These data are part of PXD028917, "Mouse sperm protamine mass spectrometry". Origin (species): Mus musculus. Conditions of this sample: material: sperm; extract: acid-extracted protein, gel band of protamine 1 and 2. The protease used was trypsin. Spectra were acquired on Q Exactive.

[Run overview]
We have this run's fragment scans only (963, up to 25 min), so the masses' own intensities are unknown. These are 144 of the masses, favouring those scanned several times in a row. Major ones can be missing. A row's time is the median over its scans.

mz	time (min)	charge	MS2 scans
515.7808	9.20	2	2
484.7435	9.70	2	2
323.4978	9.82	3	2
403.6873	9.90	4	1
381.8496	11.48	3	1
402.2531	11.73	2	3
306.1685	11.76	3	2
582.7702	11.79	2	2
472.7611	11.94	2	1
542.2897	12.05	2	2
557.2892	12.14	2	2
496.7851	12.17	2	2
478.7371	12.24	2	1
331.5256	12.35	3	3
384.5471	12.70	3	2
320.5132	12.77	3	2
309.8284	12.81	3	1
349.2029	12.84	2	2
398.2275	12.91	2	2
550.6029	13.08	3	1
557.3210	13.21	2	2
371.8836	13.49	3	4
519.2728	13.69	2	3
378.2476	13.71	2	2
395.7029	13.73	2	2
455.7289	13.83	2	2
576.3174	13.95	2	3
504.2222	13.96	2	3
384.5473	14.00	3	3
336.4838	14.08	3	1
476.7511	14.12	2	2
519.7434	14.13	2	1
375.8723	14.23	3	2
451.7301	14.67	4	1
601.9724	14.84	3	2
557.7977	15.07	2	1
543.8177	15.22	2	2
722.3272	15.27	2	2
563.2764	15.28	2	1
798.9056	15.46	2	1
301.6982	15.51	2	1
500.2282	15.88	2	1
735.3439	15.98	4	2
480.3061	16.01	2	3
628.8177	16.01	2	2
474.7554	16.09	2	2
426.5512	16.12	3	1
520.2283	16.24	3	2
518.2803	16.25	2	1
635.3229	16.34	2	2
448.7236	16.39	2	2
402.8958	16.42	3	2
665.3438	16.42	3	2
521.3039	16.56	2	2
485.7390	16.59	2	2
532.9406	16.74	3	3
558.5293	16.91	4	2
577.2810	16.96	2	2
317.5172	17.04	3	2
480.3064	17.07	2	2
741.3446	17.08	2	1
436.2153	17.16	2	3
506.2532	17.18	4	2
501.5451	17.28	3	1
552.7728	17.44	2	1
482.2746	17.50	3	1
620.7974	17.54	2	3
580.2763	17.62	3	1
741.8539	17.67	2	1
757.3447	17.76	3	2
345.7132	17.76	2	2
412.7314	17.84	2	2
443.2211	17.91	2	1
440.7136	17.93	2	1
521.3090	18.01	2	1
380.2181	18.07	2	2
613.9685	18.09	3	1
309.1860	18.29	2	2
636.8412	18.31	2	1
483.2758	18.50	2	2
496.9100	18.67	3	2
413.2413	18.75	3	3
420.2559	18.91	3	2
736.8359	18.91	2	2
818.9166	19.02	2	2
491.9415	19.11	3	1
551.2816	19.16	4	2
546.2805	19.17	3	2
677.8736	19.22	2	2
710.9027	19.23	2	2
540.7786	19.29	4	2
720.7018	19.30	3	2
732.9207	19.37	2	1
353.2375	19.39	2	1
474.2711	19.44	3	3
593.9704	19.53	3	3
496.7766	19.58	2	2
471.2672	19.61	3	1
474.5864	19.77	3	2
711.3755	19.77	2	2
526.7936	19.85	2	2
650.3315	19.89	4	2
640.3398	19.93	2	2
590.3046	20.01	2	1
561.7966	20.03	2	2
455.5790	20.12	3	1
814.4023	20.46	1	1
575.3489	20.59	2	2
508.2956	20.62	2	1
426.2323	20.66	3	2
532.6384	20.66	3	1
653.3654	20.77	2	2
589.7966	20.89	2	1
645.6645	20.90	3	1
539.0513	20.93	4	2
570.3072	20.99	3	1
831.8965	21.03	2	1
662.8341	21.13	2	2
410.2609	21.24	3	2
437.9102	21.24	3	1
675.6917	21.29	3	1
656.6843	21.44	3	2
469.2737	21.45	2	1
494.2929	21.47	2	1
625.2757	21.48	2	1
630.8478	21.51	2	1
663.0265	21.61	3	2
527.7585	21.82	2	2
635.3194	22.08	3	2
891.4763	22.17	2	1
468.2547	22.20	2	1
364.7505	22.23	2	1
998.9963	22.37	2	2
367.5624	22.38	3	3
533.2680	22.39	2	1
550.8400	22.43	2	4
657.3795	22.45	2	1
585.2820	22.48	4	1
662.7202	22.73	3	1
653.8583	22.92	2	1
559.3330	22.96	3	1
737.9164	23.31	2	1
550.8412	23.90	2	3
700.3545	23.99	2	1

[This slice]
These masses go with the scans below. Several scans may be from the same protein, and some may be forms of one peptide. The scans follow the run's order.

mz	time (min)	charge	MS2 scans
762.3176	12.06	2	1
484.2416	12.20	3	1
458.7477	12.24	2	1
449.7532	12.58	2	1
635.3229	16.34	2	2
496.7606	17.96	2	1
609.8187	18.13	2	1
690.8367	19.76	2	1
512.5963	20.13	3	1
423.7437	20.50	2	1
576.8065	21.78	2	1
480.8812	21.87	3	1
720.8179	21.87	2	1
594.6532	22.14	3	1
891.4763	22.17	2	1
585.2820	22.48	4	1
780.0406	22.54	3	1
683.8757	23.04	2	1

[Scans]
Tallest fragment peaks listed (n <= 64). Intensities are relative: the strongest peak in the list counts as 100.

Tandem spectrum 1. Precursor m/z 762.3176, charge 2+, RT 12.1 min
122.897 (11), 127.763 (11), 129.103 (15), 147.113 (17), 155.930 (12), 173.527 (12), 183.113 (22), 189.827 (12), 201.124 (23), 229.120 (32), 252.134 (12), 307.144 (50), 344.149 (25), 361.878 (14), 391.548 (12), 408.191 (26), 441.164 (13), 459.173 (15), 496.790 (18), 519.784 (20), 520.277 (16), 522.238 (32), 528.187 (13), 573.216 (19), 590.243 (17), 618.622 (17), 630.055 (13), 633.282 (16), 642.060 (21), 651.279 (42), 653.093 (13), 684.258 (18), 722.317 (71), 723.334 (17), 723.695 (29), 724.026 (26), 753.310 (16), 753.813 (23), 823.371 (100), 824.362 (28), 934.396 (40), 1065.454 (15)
Peak identities: 147.113 [y1 +K], 307.144 [y2 +C[Carbamidomethyl]], 408.191 [y3 +T], 522.238 [y4 +N], 651.279 [y5 +E], 722.317 [y6 +A], 823.371 [y7 +T], 1065.454 [y9 +NQ], 229.120 [b2 +LD], 344.149 [b3 +D], 459.173 [b4 +D], 573.216 [b5 +N], 129.103 [y1-H2O], 934.396 [y8-NH3], 441.164 [b4-H2O], 684.258 [b6-NH3], 201.124 [a2], 753.310 [prec-H2O^2], 753.813 [prec-NH3^2]
Match: LDDDNQTAENTC[Carbamidomethyl]K
Confidence: 99%
From: Sperm-associated microtubule inner protein 10 (Spmip10, Q9D9I1)

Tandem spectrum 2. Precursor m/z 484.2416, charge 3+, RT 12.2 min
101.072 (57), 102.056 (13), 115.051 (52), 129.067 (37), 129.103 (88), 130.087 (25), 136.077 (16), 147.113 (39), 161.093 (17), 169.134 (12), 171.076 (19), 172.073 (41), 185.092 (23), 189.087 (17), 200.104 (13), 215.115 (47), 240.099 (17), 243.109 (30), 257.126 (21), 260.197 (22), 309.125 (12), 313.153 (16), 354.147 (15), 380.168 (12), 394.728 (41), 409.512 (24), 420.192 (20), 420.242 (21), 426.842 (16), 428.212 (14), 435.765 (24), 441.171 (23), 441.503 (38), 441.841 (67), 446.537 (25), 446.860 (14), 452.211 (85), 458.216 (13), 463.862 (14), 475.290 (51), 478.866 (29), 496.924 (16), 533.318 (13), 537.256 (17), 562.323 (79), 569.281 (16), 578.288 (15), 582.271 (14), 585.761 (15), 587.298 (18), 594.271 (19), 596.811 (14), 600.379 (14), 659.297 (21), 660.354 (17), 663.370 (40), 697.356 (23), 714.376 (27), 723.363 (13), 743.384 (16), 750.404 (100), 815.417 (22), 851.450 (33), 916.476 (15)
Peak identities: 147.113 [y1 +K], 260.197 [y2 +L], 475.290 [y4 +SQ], 562.323 [y5 +S], 663.370 [y6 +T], 750.404 [y7 +S], 851.450 [y8 +T], 697.356 [y14^2], 115.051 [b2 +GG], 172.073 [b3 +G], 243.109 [b4 +A], 129.103 [y1-H2O], 130.087 [y1-NH3], 582.271 [b7-H2O], 215.115 [a4], 257.126 [int. GAQ], 101.072 [imm Q]
Match: GGGAQQTTSTSSQLK
Confidence: 99%
From: Uncharacterized protein CXorf65 homolog (Gm614, Q3V2K1)

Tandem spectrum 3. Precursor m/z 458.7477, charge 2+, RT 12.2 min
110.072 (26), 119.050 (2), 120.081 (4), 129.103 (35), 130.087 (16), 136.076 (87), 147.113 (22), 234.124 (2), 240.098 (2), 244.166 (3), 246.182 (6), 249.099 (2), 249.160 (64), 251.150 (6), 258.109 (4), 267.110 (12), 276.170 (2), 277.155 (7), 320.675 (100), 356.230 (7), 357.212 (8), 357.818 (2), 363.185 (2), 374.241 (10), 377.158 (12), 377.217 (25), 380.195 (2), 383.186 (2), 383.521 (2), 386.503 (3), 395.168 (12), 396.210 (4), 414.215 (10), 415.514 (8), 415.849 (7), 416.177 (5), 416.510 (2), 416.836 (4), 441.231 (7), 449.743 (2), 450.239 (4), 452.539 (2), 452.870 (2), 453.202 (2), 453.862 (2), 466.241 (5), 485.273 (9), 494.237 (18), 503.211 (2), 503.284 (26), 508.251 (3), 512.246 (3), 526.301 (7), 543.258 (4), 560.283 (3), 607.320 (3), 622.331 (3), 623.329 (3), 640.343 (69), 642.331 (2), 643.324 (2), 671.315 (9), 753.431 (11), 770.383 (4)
Peak identities: 147.113 [y1 +K], 246.182 [y2 +V], 374.241 [y3 +Q], 503.284 [y4 +E], 640.343 [y5 +H], 320.675 [y5^2], 753.431 [y6 +L], 377.217 [y6^2], 277.155 [b2 +YL], 414.215 [b3 +H], 543.258 [b4 +E], 671.315 [b5 +Q], 770.383 [b6 +V], 129.103 [y1-H2O], 130.087 [y1-NH3], 356.230 [y3-H2O], 357.212 [y3-NH3], 485.273 [y4-H2O], 622.331 [y5-H2O], 249.160 [a2], 643.324 [a5], 449.743 [prec-H2O^2], 450.239 [prec-NH3^2], 240.098 [int. EQ-H2O], 249.099 [int. HE-H2O], 251.150 [int. LH], 258.109 [int. EQ], 267.110 [int. HE], 377.158 [int. HEQ-H2O], 380.195 [int. LHE], 395.168 [int. HEQ], 494.237 [int. HEQV], 508.251 [int. LHEQ], 110.072 [imm H], 136.076 [imm Y]
Match: YLHEQVK
Confidence: 99%
From: Ferritin, mitochondrial (Ftmt, Q9D5H4)

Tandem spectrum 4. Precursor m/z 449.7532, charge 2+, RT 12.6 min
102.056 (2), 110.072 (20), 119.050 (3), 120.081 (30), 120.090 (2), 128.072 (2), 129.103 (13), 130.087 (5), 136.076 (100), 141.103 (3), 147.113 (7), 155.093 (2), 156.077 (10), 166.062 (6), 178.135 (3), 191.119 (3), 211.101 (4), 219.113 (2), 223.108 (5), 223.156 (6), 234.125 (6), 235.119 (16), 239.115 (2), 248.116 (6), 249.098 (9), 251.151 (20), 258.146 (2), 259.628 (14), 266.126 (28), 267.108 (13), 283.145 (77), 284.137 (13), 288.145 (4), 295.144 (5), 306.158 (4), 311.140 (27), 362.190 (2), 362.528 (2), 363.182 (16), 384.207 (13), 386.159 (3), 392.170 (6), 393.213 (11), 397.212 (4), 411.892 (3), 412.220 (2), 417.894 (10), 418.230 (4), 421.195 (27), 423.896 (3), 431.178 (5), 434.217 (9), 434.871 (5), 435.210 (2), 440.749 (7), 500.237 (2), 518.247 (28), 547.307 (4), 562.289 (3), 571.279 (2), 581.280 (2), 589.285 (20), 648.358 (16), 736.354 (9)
Peak identities: 147.113 [y1 +K], 363.182 [y3 +SE], 547.307 [y5 +LA], 648.358 [y6 +T], 393.213 [y7^2 +H], 251.151 [b2 +LH], 129.103 [y1-H2O], 130.087 [y1-NH3], 258.146 [y2-H2O], 384.207 [y7-H2O^2], 223.156 [a2], 440.749 [prec-H2O^2], 102.056 [imm E], 110.072 [imm H]
Match: LHTLASEK
Confidence: 99%
From: Ferritin, mitochondrial (Ftmt, Q9D5H4)

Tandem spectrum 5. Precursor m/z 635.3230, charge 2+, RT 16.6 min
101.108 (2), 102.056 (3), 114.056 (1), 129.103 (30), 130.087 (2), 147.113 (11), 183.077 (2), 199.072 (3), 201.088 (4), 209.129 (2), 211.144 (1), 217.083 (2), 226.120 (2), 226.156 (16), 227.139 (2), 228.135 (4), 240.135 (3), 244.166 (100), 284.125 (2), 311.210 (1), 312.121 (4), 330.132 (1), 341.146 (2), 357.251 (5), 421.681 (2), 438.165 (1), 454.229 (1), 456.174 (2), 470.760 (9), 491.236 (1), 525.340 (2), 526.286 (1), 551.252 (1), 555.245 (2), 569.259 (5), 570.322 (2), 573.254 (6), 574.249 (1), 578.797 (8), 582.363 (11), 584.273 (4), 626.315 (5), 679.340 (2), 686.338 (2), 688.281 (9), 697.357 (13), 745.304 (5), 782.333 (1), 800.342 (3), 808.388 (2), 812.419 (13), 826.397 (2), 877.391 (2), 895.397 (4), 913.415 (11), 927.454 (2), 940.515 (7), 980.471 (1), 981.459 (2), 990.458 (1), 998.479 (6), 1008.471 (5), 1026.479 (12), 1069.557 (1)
Peak identities: 147.113 [y1 +K], 244.166 [y2 +P], 357.251 [y3 +L], 525.340 [y5 +PA], 582.363 [y6 +G], 812.419 [y8 +DD], 940.515 [y9 +K], 470.760 [y9^2], 1069.557 [y10 +E], 578.797 [y11^2 +S], 114.056 [b1 +[Acetyl]-A], 201.088 [b2 +S], 330.132 [b3 +E], 573.254 [b5 +KD], 688.281 [b6 +D], 745.304 [b7 +G], 421.681 [b8^2 +P], 1026.479 [b10 +AL], 129.103 [y1-H2O], 130.087 [y1-NH3], 226.156 [y2-H2O], 227.139 [y2-NH3], 183.077 [b2-H2O], 312.121 [b3-H2O], 555.245 [b5-H2O], 1008.471 [b10-H2O], 998.479 [a10], 626.315 [prec-H2O^2], 199.072 [int. SE-H2O], 211.144 [int. LP], 217.083 [int. SE], 226.120 [int. GPA], 341.146 [int. DGPA], 101.108 [imm K], 102.056 [imm E]
Match: [Acetyl]-ASEKDDGPALPK
Confidence: 99%
From: Sperm-associated microtubule inner protein 10 (Spmip10, Q9D9I1)

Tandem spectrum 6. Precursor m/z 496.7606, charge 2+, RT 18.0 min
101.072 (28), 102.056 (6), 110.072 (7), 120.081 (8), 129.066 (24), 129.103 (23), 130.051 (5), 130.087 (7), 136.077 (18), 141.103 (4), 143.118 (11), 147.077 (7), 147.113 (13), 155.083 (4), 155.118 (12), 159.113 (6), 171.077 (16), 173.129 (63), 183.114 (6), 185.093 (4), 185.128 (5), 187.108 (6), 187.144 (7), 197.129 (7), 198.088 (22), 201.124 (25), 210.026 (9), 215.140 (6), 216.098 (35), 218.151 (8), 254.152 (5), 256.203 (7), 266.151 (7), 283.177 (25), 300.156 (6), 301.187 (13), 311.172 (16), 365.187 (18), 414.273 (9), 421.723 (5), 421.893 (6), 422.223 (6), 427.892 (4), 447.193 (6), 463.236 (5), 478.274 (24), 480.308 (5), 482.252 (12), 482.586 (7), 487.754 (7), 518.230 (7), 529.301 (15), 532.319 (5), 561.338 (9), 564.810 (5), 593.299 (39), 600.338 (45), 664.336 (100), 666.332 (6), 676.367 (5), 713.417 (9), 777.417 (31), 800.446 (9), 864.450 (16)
Peak identities: 147.113 [y1 +K], 218.151 [y2 +A], 365.187 [y3 +M[Oxidation]], 478.274 [y4 +I], 593.299 [y5 +D], 664.336 [y6 +A], 777.417 [y7 +L], 864.450 [y8 +S], 129.066 [b2 +GA], 216.098 [b3 +S], 129.103 [y1-H2O], 130.087 [y1-NH3], 201.124 [y2-NH3], 301.187 [y3-CH4SO], 414.273 [y4-CH4SO], 529.301 [y5-CH4SO], 600.338 [y6-CH4SO], 713.417 [y7-CH4SO], 198.088 [b3-H2O], 311.172 [b4-H2O], 101.072 [a2], 487.754 [prec-H2O^2], 185.128 [int. LA], 300.156 [int. LAD], 447.193 [int. ADIM[Oxidation]]
Match: GASLADIM[Oxidation]AK
Confidence: 99%
From: Large ribosomal subunit protein eL24 (Rpl24, Q8BP67)

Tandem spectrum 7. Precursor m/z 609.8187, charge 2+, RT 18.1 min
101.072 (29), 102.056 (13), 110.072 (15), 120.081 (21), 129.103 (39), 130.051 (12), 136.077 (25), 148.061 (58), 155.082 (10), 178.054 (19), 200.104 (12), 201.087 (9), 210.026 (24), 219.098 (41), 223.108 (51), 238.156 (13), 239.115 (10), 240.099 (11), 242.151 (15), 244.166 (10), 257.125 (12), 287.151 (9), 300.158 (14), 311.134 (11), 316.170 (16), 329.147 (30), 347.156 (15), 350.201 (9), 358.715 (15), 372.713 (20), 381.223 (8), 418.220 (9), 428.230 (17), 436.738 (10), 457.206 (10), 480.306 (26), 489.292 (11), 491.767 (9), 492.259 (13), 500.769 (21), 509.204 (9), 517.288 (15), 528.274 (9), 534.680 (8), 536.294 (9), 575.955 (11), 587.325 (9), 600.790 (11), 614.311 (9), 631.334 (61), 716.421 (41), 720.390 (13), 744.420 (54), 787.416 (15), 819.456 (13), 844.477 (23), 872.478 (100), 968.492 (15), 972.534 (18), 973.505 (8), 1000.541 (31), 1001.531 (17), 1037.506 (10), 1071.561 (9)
Peak identities: 148.061 [y1 +E], 219.098 [y2 +A], 347.156 [y3 +Q], 418.220 [b3 +FRN], 517.288 [b4 +V], 631.334 [b5 +N], 316.170 [b5^2], 744.420 [b6 +L], 372.713 [b6^2], 872.478 [b7 +Q], 436.738 [b7^2], 1000.541 [b8 +Q], 500.769 [b8^2], 1071.561 [b9 +A], 536.294 [b9^2], 130.051 [y1-H2O], 201.087 [y2-H2O], 329.147 [y3-H2O], 457.206 [y4-H2O], 287.151 [b2-NH3], 614.311 [b5-NH3], 428.230 [b7-NH3^2], 491.767 [b8-H2O^2], 492.259 [b8-NH3^2], 489.292 [a4], 716.421 [a6], 844.477 [a7], 972.534 [a8], 200.104 [int. QA], 242.151 [int. LQ], 257.125 [int. QQ], 101.072 [imm Q], 102.056 [imm E], 120.081 [imm F]
Match: FRNVNLQQAE
Confidence: 99%
From: Sperm-associated microtubule inner protein 10 (Spmip10, Q9D9I1)

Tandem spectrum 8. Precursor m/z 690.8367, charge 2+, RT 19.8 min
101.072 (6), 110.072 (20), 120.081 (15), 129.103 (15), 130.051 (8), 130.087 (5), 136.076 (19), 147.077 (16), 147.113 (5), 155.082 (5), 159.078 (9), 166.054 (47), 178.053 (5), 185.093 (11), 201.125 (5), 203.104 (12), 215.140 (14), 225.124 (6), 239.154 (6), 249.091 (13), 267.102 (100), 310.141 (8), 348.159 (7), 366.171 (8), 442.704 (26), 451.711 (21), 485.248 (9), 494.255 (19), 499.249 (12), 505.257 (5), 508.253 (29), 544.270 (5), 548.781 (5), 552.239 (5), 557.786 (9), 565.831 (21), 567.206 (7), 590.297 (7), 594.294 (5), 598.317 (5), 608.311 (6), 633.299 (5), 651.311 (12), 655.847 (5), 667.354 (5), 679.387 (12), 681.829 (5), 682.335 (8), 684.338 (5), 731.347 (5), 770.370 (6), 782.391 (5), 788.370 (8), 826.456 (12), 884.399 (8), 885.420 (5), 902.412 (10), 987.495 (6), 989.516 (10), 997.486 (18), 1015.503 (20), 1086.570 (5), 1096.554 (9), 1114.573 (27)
Peak identities: 166.054 [y1 +M[Oxidation]], 267.102 [y2 +T], 366.171 [y3 +V], 552.239 [b5], 651.311 [b6 +V], 788.370 [b7 +H], 902.412 [b8 +N], 451.711 [b8^2], 1015.503 [b9 +L], 508.253 [b9^2], 1114.573 [b10 +V], 557.786 [b10^2], 608.311 [b11^2 +T], 203.104 [y2-CH4SO], 249.091 [y2-H2O], 348.159 [y3-H2O], 225.124 [b2-H2O], 633.299 [b6-H2O], 884.399 [b8-H2O], 442.704 [b8-H2O^2], 997.486 [b9-H2O], 499.249 [b9-H2O^2], 1096.554 [b10-H2O], 548.781 [b10-H2O^2], 215.140 [a2], 1086.570 [a10], 681.829 [prec-H2O^2], 201.125 [int. VT], 110.072 [imm H], 682.335 [prec-H2O^2+i]
Match: ELGDHVHNLVTM[Oxidation]
Confidence: 99%
From: Ferritin, mitochondrial (Ftmt, Q9D5H4)

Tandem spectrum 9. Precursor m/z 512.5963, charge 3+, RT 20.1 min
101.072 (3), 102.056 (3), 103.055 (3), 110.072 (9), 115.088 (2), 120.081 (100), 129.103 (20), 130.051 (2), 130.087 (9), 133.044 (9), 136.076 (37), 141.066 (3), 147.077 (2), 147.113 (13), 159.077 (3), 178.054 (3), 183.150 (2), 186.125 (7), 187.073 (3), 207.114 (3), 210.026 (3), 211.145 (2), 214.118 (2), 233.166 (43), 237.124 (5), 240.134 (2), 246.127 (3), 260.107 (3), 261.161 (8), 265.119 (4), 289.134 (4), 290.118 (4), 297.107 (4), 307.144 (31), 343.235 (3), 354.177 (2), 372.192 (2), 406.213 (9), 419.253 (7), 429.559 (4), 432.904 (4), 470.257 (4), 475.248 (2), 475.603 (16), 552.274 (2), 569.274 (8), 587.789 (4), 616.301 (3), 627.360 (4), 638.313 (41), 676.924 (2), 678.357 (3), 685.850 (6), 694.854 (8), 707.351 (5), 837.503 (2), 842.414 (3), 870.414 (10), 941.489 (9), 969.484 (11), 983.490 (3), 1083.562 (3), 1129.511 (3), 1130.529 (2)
Peak identities: 147.113 [y1 +K], 307.144 [y2 +C[Carbamidomethyl]], 406.213 [y3 +V], 569.274 [y4 +Y], 552.274 [y8^2], 587.789 [y9^2 +A], 638.313 [y10^2 +T], 694.854 [y11^2 +L], 261.161 [b2 +FL], 129.103 [y1-H2O], 130.087 [y1-NH3], 289.134 [y2-H2O], 290.118 [y2-NH3], 685.850 [y11-H2O^2], 475.248 [b8-H2O^2], 233.166 [a2], 237.124 [int. TY-CO], 260.107 [int. VC[Carbamidomethyl]], 265.119 [int. TY], 120.081 [imm F], 133.044 [imm C(cam)], 136.076 [imm Y]
Match: FLTARNTYYVC[Carbamidomethyl]K
Confidence: 99%
From: Uncharacterized protein CXorf65 homolog (Gm614, Q3V2K1)

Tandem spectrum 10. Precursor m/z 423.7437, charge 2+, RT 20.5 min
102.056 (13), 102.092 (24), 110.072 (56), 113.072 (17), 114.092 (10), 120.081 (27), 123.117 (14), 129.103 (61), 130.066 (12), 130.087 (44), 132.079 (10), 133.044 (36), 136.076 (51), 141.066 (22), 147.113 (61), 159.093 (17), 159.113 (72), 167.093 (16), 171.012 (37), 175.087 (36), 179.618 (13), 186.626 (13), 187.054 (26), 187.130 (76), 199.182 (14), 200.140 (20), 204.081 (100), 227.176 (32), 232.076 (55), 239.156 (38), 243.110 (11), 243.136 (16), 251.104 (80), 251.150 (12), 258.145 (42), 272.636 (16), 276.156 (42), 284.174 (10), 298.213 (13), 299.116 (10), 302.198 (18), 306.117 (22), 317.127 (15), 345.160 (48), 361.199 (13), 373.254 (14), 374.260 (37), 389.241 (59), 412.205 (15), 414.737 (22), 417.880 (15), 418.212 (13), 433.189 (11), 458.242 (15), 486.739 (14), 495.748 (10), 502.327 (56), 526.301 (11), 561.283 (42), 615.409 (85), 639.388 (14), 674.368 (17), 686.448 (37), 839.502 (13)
Peak identities: 147.113 [y1 +K], 276.156 [y2 +E], 389.241 [y3 +L], 502.327 [y4 +L], 615.409 [y5 +L], 686.448 [y6 +A], 232.076 [b2 +C[Carbamidomethyl]A], 345.160 [b3 +L], 458.242 [b4 +L], 129.103 [y1-H2O], 130.087 [y1-NH3], 258.145 [y2-H2O], 133.044 [a1], 204.081 [a2], 414.737 [prec-H2O^2], 298.213 [int. ALL], 102.056 [imm E]
Match: C[Carbamidomethyl]ALLLEK
Confidence: 99%
From: Ferritin, mitochondrial (Ftmt, Q9D5H4)

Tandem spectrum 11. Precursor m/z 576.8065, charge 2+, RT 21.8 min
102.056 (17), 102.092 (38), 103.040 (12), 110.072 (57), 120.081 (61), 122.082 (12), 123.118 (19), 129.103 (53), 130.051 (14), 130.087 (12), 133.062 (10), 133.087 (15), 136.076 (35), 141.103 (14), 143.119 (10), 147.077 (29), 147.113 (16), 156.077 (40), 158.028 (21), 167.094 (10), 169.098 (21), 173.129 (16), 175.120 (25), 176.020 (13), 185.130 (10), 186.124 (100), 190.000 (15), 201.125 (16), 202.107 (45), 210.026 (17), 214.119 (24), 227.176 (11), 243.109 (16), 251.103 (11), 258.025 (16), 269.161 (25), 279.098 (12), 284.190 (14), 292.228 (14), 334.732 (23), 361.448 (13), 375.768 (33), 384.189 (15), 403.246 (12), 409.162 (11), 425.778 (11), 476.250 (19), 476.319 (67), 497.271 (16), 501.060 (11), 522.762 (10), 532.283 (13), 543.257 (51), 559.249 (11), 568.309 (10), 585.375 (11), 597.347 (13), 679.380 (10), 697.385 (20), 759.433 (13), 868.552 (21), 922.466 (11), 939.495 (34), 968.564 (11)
Peak identities: 156.077 [y1 +H], 269.161 [y2 +L], 384.189 [y3 +D], 497.271 [y4 +L], 697.385 [y6 +SL], 939.495 [y8 +NQ], 214.119 [b2 +NV], 543.257 [b5 +NQS], 679.380 [y6-H2O], 922.466 [y8-NH3], 186.124 [a2], 110.072 [imm H]
Match: NVNQSLLDLH
Confidence: 99%
From: Ferritin, mitochondrial (Ftmt, Q9D5H4)

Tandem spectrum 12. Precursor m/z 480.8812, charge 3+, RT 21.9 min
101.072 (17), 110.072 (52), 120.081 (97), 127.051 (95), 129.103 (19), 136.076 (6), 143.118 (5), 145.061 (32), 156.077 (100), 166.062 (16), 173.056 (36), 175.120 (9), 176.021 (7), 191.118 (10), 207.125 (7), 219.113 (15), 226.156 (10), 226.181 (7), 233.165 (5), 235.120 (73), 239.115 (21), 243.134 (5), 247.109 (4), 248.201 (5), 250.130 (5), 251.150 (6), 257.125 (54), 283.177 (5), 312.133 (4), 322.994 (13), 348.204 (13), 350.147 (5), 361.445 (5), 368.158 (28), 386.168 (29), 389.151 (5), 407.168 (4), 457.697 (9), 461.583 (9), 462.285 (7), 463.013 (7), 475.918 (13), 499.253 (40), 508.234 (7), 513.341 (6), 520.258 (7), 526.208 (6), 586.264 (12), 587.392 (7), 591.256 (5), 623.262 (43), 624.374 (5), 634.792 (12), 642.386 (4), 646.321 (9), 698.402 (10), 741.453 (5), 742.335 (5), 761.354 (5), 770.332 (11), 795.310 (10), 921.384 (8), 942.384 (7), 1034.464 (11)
Peak identities: 156.077 [y1 +H], 257.125 [y2 +T], 386.168 [y3 +E], 499.253 [y4 +L], 250.130 [y4^2], 646.321 [y5 +F], 761.354 [y6 +D], 921.384 [y7 +C[Carbamidomethyl]], 1034.464 [y8 +L], 586.264 [y9^2 +H], 634.792 [y10^2 +P], 173.056 [b2 +GD], 407.168 [b4 +PH], 520.258 [b5 +L], 795.310 [b7 +C[Carbamidomethyl]D], 942.384 [b8 +F], 239.115 [y2-H2O], 368.158 [y3-H2O], 145.061 [a2], 207.125 [int. PH-CO], 235.120 [int. PH], 243.134 [int. LE], 251.150 [int. HL], 348.204 [int. PHL], 350.147 [int. DPH], 389.151 [int. LC[Carbamidomethyl]D], 508.234 [int. PHLC[Carbamidomethyl]], 526.208 [int. HLC[Carbamidomethyl]D], 623.262 [int. PHLC[Carbamidomethyl]D], 770.332 [int. PHLC[Carbamidomethyl]DF], 110.072 [imm H], 120.081 [imm F]
Match: GDPHLC[Carbamidomethyl]DFLETH
Confidence: 99%
From: Ferritin, mitochondrial (Ftmt, Q9D5H4)

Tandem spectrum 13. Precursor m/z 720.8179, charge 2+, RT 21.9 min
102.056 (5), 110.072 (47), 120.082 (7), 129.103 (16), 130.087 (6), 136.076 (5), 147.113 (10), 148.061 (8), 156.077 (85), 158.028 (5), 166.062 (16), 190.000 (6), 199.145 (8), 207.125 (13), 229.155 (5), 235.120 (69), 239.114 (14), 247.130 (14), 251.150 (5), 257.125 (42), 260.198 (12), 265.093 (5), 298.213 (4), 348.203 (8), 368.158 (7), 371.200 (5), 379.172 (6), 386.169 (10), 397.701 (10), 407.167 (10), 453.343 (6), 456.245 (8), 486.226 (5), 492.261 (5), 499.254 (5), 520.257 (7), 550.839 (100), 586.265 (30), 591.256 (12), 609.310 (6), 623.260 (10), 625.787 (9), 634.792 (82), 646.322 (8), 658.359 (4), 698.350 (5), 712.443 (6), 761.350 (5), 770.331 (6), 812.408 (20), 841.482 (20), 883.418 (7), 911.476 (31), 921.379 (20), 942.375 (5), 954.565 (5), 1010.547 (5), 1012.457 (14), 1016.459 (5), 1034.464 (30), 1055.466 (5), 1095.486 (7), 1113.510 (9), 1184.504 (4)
Same neutral mass as scan 12, in a different charge state and at about the same time. Shared peaks include that scan's y3, y4, y5, y6, y7, y8, y9^2 and y10^2.
Peak identities: 156.077 [y1 +H], 257.125 [y2 +T], 386.169 [y3 +E], 499.254 [y4 +L], 646.322 [y5 +F], 761.350 [y6 +D], 921.379 [y7 +C[Carbamidomethyl]], 1034.464 [y8 +L], 586.265 [y9^2 +H], 634.792 [y10^2 +P], 407.167 [b4], 520.257 [b5 +L], 942.375 [b8 +C[Carbamidomethyl]DF], 1055.466 [b9 +L], 1184.504 [b10 +E], 239.114 [y2-H2O], 368.158 [y3-H2O], 1016.459 [y8-H2O], 625.787 [y10-H2O^2], 379.172 [a4], 492.261 [a5], 207.125 [int. PH-CO], 235.120 [int. PH], 251.150 [int. HL], 348.203 [int. PHL], 623.260 [int. PHLC[Carbamidomethyl]D], 770.331 [int. PHLC[Carbamidomethyl]DF], 102.056 [imm E], 110.072 [imm H], 120.082 [imm F]
Match: GDPHLC[Carbamidomethyl]DFLETH
Confidence: 99%
From: Ferritin, mitochondrial (Ftmt, Q9D5H4)

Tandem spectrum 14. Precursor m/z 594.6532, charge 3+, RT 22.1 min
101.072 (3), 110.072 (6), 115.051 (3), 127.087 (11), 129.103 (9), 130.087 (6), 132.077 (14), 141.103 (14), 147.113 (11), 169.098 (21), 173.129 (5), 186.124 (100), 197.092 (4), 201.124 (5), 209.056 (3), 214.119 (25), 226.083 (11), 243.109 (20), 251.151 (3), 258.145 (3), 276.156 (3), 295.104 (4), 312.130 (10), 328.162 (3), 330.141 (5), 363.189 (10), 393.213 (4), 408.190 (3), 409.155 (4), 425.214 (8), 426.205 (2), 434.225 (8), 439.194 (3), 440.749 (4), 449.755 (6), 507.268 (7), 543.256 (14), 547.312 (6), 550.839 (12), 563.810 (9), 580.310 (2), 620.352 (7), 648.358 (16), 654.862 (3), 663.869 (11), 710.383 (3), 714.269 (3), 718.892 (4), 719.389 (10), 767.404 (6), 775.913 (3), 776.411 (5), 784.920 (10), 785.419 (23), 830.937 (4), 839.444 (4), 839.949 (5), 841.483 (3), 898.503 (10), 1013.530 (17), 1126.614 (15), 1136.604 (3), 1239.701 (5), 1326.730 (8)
Relative to scan 11, this peptide measures about 629.34 Da heavier. Recurring here: that scan's b2 and b5. Moved by the same mass: that scan's y1 to 785.419 (y7 here), y2 to 898.503 (y8 here), y3 to 1013.530 (y9 here), y4 to 1126.614 (y10 here), y6 to 1326.730 (y12 here).
Peak identities: 147.113 [y1 +K], 276.156 [y2 +E], 363.189 [y3 +S], 434.225 [y4 +A], 547.312 [y5 +L], 648.358 [y6 +T], 785.419 [y7 +H], 393.213 [y7^2], 898.503 [y8 +L], 449.755 [y8^2], 1013.530 [y9 +D], 507.268 [y9^2], 1126.614 [y10 +L], 563.810 [y10^2], 1239.701 [y11 +L], 620.352 [y11^2], 1326.730 [y12 +S], 663.869 [y12^2], 784.920 [y14^2 +NQ], 214.119 [b2 +NV], 328.162 [b3 +N], 543.256 [b5 +QS], 710.383 [b13^2], 129.103 [y1-H2O], 130.087 [y1-NH3], 258.145 [y2-H2O], 767.404 [y7-H2O], 440.749 [y8-H2O^2], 654.862 [y12-H2O^2], 718.892 [y13-H2O^2], 719.389 [y13-NH3^2], 775.913 [y14-H2O^2], 776.411 [y14-NH3^2], 197.092 [b2-NH3], 439.194 [b4-NH3], 186.124 [a2], 173.129 [int. SL-CO], 201.124 [int. SL], 243.109 [int. NQ], 251.151 [int. LH], 312.130 [int. NQS-H2O], 330.141 [int. NQS], 101.072 [imm Q], 110.072 [imm H]
Match: NVNQSLLDLHTLASEK
Confidence: 99%
From: Ferritin, mitochondrial (Ftmt, Q9D5H4)

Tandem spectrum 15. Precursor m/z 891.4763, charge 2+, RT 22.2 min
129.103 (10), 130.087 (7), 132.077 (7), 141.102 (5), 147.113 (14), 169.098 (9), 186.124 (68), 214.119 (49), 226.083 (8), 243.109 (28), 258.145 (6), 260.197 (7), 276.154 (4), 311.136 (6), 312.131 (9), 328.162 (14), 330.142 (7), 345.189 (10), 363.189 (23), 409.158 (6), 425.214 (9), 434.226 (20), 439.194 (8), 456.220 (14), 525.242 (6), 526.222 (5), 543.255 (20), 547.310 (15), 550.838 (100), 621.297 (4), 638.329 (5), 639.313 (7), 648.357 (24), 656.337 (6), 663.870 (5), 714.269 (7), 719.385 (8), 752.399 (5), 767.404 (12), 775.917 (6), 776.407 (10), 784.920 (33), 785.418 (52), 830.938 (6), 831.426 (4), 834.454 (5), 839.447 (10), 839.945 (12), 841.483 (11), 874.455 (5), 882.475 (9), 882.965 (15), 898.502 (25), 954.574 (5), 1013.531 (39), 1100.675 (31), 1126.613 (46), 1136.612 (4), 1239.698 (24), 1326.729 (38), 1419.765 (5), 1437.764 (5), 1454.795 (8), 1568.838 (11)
The same neutral mass as scan 14, at another charge and at about the same time. The peaks in common include that scan's y7, y8, y9, y10, y11, y12, y12^2 and y14^2.
Peak identities: 147.113 [y1 +K], 276.154 [y2 +E], 363.189 [y3 +S], 434.226 [y4 +A], 547.310 [y5 +L], 648.357 [y6 +T], 785.418 [y7 +H], 898.502 [y8 +L], 1013.531 [y9 +D], 1126.613 [y10 +L], 1239.698 [y11 +L], 1326.729 [y12 +S], 663.870 [y12^2], 1454.795 [y13 +Q], 1568.838 [y14 +N], 784.920 [y14^2], 834.454 [y15^2 +V], 214.119 [b2 +NV], 328.162 [b3 +N], 456.220 [b4 +Q], 543.255 [b5 +S], 656.337 [b6 +L], 1419.765 [b13], 129.103 [y1-H2O], 130.087 [y1-NH3], 258.145 [y2-H2O], 767.404 [y7-H2O], 1437.764 [y13-NH3], 719.385 [y13-NH3^2], 775.917 [y14-H2O^2], 776.407 [y14-NH3^2], 311.136 [b3-NH3], 439.194 [b4-NH3], 525.242 [b5-H2O], 526.222 [b5-NH3], 638.329 [b6-H2O], 639.313 [b6-NH3], 752.399 [b7-NH3], 186.124 [a2], 882.475 [prec-H2O^2], 882.965 [prec-NH3^2], 243.109 [int. NQ], 312.131 [int. NQS-H2O], 330.142 [int. NQS]
Match: NVNQSLLDLHTLASEK
Confidence: 99%
From: Ferritin, mitochondrial (Ftmt, Q9D5H4)

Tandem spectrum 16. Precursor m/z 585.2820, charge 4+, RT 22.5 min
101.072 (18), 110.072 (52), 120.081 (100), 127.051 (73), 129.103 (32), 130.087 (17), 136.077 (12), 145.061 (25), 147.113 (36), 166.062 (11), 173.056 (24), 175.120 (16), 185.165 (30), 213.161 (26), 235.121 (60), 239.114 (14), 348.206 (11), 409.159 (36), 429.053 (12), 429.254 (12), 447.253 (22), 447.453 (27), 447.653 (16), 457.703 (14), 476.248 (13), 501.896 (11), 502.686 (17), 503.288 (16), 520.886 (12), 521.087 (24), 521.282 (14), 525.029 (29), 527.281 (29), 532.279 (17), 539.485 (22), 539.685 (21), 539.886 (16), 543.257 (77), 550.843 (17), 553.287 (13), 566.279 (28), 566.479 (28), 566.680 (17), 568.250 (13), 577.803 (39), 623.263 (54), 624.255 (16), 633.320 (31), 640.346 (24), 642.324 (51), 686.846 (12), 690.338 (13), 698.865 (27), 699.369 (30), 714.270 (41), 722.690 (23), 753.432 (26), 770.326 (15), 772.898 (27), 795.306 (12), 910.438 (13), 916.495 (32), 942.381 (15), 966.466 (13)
Compared with scan 12, the neutral mass is about 897.48 Da heavier. Shared peaks include that scan's b2, b7 and b8. Shifted by that mass, divided by the ion's charge: scan 12's y4^2 to 698.865 (y11^2 here).
Peak identities: 147.113 [y1 +K], 503.288 [y4 +EQV], 640.346 [y5 +H], 753.432 [y6 +L], 916.495 [y7 +Y], 527.281 [y8^2 +H], 577.803 [y9^2 +T], 642.324 [y10^2 +E], 698.865 [y11^2 +L], 966.466 [y15^2], 690.338 [y16^3 +H], 722.690 [y17^3 +P], 173.056 [b2 +GD], 795.306 [b7], 942.381 [b8 +F], 129.103 [y1-H2O], 130.087 [y1-NH3], 633.320 [y10-H2O^2], 145.061 [a2], 348.206 [int. PHL], 543.257 [int. YLHE], 623.263 [int. PHLC[Carbamidomethyl]D], 101.072 [imm Q], 110.072 [imm H], 120.081 [imm F], 136.077 [imm Y], 699.369 [y11^2+i]
Match: GDPHLC[Carbamidomethyl]DFLETHYLHEQVK
Confidence: 99%
From: Ferritin, mitochondrial (Ftmt, Q9D5H4)

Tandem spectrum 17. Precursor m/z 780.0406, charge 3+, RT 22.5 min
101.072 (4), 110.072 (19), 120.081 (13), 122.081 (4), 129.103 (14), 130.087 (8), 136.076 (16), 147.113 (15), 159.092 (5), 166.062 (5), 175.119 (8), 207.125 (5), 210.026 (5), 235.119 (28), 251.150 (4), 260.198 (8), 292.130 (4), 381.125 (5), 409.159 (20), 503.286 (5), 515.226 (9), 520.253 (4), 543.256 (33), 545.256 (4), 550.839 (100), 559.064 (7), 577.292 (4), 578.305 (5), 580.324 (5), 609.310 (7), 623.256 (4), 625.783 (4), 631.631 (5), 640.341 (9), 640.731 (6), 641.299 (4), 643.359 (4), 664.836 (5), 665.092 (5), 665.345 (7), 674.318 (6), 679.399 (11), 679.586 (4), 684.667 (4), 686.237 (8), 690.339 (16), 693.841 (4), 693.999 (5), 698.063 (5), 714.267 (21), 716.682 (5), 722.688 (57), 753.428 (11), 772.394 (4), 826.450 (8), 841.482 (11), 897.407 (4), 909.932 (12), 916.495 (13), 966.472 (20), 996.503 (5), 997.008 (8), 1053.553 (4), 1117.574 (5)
The same neutral mass as scan 16, at another charge and at about the same time. The peaks in common include scan 16's y1, y4, y5, y6, y7, y15^2, y16^3 and y17^3.
Peak identities: 147.113 [y1 +K], 503.286 [y4 +EQV], 640.341 [y5 +H], 753.428 [y6 +L], 916.495 [y7 +Y], 1053.553 [y8 +H], 772.394 [y12^2], 909.932 [y14^2 +C[Carbamidomethyl]D], 966.472 [y15^2 +L], 690.339 [y16^3 +H], 722.688 [y17^3 +P], 520.253 [b5], 129.103 [y1-H2O], 130.087 [y1-NH3], 543.256 [int. YLHE], 101.072 [imm Q], 110.072 [imm H], 120.081 [imm F], 136.076 [imm Y]
Match: GDPHLC[Carbamidomethyl]DFLETHYLHEQVK
Confidence: 99%
From: Ferritin, mitochondrial (Ftmt, Q9D5H4)

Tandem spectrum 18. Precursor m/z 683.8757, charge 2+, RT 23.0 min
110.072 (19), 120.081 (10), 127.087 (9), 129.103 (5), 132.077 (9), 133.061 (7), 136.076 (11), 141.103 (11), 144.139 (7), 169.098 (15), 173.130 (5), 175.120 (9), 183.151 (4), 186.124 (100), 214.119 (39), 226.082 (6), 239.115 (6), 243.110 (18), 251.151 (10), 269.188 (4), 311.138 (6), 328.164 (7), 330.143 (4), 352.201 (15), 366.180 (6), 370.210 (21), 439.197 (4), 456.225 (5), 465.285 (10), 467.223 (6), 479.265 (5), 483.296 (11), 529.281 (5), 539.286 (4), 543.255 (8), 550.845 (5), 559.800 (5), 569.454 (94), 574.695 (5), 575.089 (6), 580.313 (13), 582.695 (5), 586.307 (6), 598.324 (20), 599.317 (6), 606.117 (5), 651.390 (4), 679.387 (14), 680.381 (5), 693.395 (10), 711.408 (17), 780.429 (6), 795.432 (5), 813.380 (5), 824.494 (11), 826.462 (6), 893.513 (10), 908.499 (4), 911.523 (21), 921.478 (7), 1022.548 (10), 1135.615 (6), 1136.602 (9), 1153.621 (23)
Relative to scan 11, the neutral mass is about 214.14 Da heavier. Recurring here: scan 11's b2 and b5. Moved by the same mass: scan 11's y1 to 370.210 (y3 here), y2 to 483.296 (y4 here), y3 to 598.324 (y5 here), y4 to 711.408 (y6 here), y6 to 911.523 (y8 here).
Peak identities: 370.210 [y3 +HTL], 483.296 [y4 +L], 598.324 [y5 +D], 711.408 [y6 +L], 824.494 [y7 +L], 911.523 [y8 +S], 1153.621 [y10 +NQ], 214.119 [b2 +NV], 328.164 [b3 +N], 456.225 [b4 +Q], 543.255 [b5 +S], 352.201 [y3-H2O], 465.285 [y4-H2O], 580.313 [y5-H2O], 693.395 [y6-H2O], 893.513 [y8-H2O], 1135.615 [y10-H2O], 1136.602 [y10-NH3], 311.138 [b3-NH3], 439.197 [b4-NH3], 186.124 [a2], 239.115 [int. HT], 243.110 [int. NQ], 251.151 [int. LH], 330.143 [int. NQS], 366.180 [int. DLH], 479.265 [int. LDLH], 110.072 [imm H]
Match: NVNQSLLDLHTL
Confidence: 99%
From: Ferritin, mitochondrial (Ftmt, Q9D5H4)

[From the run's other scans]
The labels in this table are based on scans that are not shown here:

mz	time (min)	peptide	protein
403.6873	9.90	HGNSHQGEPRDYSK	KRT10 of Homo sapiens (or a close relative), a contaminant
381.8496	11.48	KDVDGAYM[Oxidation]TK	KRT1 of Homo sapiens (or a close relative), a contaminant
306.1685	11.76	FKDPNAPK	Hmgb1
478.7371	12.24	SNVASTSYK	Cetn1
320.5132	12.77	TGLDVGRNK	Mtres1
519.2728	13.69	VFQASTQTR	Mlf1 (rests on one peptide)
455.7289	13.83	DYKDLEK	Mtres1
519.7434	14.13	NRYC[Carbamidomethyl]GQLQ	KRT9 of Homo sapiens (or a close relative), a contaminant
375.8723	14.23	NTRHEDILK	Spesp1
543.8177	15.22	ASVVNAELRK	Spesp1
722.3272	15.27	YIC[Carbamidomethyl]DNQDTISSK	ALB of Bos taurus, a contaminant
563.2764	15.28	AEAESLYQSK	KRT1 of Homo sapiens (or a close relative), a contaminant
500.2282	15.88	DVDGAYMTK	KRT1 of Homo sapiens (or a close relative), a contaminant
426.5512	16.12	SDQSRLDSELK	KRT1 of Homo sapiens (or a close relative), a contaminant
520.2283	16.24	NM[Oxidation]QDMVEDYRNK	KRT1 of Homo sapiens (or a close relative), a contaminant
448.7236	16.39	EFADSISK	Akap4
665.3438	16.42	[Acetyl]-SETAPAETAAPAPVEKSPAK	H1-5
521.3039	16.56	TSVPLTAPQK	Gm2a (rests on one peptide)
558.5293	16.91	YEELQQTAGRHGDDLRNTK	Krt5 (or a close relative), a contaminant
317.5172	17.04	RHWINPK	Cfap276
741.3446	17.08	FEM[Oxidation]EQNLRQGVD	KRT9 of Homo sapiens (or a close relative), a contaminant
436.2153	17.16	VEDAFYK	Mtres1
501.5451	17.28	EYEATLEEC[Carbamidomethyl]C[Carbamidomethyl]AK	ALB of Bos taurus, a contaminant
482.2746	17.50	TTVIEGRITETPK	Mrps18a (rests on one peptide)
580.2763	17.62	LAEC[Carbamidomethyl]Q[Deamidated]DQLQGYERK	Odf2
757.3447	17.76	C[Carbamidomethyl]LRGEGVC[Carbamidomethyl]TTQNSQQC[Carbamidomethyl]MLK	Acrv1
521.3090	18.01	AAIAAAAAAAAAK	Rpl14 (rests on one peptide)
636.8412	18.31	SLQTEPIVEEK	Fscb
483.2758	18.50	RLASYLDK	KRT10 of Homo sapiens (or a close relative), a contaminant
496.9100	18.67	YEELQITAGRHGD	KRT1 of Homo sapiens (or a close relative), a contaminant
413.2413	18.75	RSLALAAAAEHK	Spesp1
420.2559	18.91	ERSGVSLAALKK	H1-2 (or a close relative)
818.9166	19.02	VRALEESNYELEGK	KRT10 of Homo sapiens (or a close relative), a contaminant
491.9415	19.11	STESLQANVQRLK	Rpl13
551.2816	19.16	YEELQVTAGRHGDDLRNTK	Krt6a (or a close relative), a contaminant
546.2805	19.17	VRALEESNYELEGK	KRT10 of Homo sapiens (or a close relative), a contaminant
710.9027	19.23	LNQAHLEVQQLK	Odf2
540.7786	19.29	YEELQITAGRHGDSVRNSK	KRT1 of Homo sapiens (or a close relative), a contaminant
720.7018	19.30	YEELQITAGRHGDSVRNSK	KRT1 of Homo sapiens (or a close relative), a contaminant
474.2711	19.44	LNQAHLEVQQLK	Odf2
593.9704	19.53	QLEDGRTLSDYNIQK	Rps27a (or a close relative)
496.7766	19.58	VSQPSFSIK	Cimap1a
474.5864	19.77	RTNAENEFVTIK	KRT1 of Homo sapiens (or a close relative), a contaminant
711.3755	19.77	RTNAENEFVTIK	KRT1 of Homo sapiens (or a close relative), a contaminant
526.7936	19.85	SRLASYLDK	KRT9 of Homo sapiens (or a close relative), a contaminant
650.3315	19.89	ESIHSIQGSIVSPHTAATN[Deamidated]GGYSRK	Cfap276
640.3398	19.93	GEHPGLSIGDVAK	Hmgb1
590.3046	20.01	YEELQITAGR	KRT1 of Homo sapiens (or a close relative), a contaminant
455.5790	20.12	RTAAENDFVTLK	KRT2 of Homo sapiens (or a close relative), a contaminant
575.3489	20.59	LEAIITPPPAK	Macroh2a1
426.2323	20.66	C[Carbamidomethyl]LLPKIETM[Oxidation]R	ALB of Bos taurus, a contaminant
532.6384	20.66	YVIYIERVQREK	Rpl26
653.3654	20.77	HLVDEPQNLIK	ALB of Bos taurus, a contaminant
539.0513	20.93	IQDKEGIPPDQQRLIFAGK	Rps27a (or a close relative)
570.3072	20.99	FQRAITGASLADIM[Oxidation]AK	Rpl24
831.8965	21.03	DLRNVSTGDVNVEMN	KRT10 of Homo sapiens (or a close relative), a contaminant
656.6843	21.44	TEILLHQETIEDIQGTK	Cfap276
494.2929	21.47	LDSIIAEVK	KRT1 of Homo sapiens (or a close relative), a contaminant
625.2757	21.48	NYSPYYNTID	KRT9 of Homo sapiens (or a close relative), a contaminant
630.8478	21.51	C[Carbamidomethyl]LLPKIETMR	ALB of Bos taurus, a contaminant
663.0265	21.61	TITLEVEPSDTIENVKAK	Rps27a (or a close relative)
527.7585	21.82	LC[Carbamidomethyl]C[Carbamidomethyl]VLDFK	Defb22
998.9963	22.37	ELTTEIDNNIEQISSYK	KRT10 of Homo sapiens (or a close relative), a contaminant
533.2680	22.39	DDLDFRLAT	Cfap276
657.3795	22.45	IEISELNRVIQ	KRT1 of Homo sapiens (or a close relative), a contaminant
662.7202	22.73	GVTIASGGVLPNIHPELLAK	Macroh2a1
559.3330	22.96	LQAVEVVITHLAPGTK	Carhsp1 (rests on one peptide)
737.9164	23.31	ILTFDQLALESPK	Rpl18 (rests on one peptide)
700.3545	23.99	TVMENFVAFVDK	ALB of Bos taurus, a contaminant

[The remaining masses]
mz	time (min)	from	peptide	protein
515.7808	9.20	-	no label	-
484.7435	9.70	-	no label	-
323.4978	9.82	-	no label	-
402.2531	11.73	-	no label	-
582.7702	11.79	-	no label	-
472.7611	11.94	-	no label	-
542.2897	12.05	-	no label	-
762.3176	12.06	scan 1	LDDDNQTAENTC[Carbamidomethyl]K	Spmip10
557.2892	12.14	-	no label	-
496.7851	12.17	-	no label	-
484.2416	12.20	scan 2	GGGAQQTTSTSSQLK	Gm614
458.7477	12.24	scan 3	YLHEQVK	Ftmt
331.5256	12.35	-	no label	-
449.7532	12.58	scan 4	LHTLASEK	Ftmt
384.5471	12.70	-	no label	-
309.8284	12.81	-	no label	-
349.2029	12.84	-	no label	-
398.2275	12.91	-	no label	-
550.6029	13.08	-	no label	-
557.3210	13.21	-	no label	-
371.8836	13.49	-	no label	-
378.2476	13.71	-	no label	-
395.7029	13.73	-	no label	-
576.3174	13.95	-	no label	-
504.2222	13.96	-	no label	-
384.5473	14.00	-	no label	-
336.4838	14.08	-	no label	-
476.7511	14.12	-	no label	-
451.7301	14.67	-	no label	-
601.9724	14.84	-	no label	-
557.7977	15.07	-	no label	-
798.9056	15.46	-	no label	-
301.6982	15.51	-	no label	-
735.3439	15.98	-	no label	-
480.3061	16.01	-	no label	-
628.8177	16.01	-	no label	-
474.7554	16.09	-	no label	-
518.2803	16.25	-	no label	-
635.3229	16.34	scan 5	[Acetyl]-ASEKDDGPALPK	Spmip10
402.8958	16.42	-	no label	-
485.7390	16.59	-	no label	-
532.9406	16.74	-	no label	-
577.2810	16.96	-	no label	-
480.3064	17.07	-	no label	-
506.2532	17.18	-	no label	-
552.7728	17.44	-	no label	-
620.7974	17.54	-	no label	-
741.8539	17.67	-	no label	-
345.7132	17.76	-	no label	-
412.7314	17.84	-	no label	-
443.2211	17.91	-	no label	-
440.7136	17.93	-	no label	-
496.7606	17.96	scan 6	GASLADIM[Oxidation]AK	Rpl24
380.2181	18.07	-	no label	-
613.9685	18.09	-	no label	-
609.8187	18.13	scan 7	FRNVNLQQAE	Spmip10
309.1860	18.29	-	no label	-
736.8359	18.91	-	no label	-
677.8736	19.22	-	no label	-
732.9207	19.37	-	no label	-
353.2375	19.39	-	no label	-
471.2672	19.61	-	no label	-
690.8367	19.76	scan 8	ELGDHVHNLVTM[Oxidation]	Ftmt
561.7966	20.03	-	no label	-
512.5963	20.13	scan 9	FLTARNTYYVC[Carbamidomethyl]K	Gm614
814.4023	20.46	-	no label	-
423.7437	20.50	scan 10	C[Carbamidomethyl]ALLLEK	Ftmt
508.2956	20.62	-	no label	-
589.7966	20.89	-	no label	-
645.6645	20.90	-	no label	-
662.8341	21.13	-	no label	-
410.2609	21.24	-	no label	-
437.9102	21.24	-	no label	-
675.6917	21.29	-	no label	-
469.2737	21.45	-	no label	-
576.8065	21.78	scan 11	NVNQSLLDLH	Ftmt
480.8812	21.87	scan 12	GDPHLC[Carbamidomethyl]DFLETH	Ftmt
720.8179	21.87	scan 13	GDPHLC[Carbamidomethyl]DFLETH	Ftmt
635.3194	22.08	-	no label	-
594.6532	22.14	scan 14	NVNQSLLDLHTLASEK	Ftmt
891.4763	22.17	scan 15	NVNQSLLDLHTLASEK	Ftmt
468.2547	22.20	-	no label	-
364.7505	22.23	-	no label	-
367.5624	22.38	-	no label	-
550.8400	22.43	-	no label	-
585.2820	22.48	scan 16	GDPHLC[Carbamidomethyl]DFLETHYLHEQVK	Ftmt
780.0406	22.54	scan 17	GDPHLC[Carbamidomethyl]DFLETHYLHEQVK	Ftmt
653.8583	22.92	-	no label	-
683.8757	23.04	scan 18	NVNQSLLDLHTL	Ftmt
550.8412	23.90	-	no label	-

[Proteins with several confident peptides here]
- Scans 1, 5 and 7: 3 peptides of Sperm-associated microtubule inner protein 10 (Spmip10, Q9D9I1). These scans cover residues 2-26 and 66-75 of its 141 residues.
- Scans 2 and 9: 2 peptides of Uncharacterized protein CXorf65 homolog (Gm614, Q3V2K1). These scans cover residues 65-76 and 147-161 of its 191 residues.
- Scans 3, 4, 8, 10, 11, 12, 13, 14, 15, 16, 17 and 18: 9 peptides of Ferritin, mitochondrial (Ftmt, Q9D5H4). These scans cover residues 158-199 and 203-214 of its 237 residues.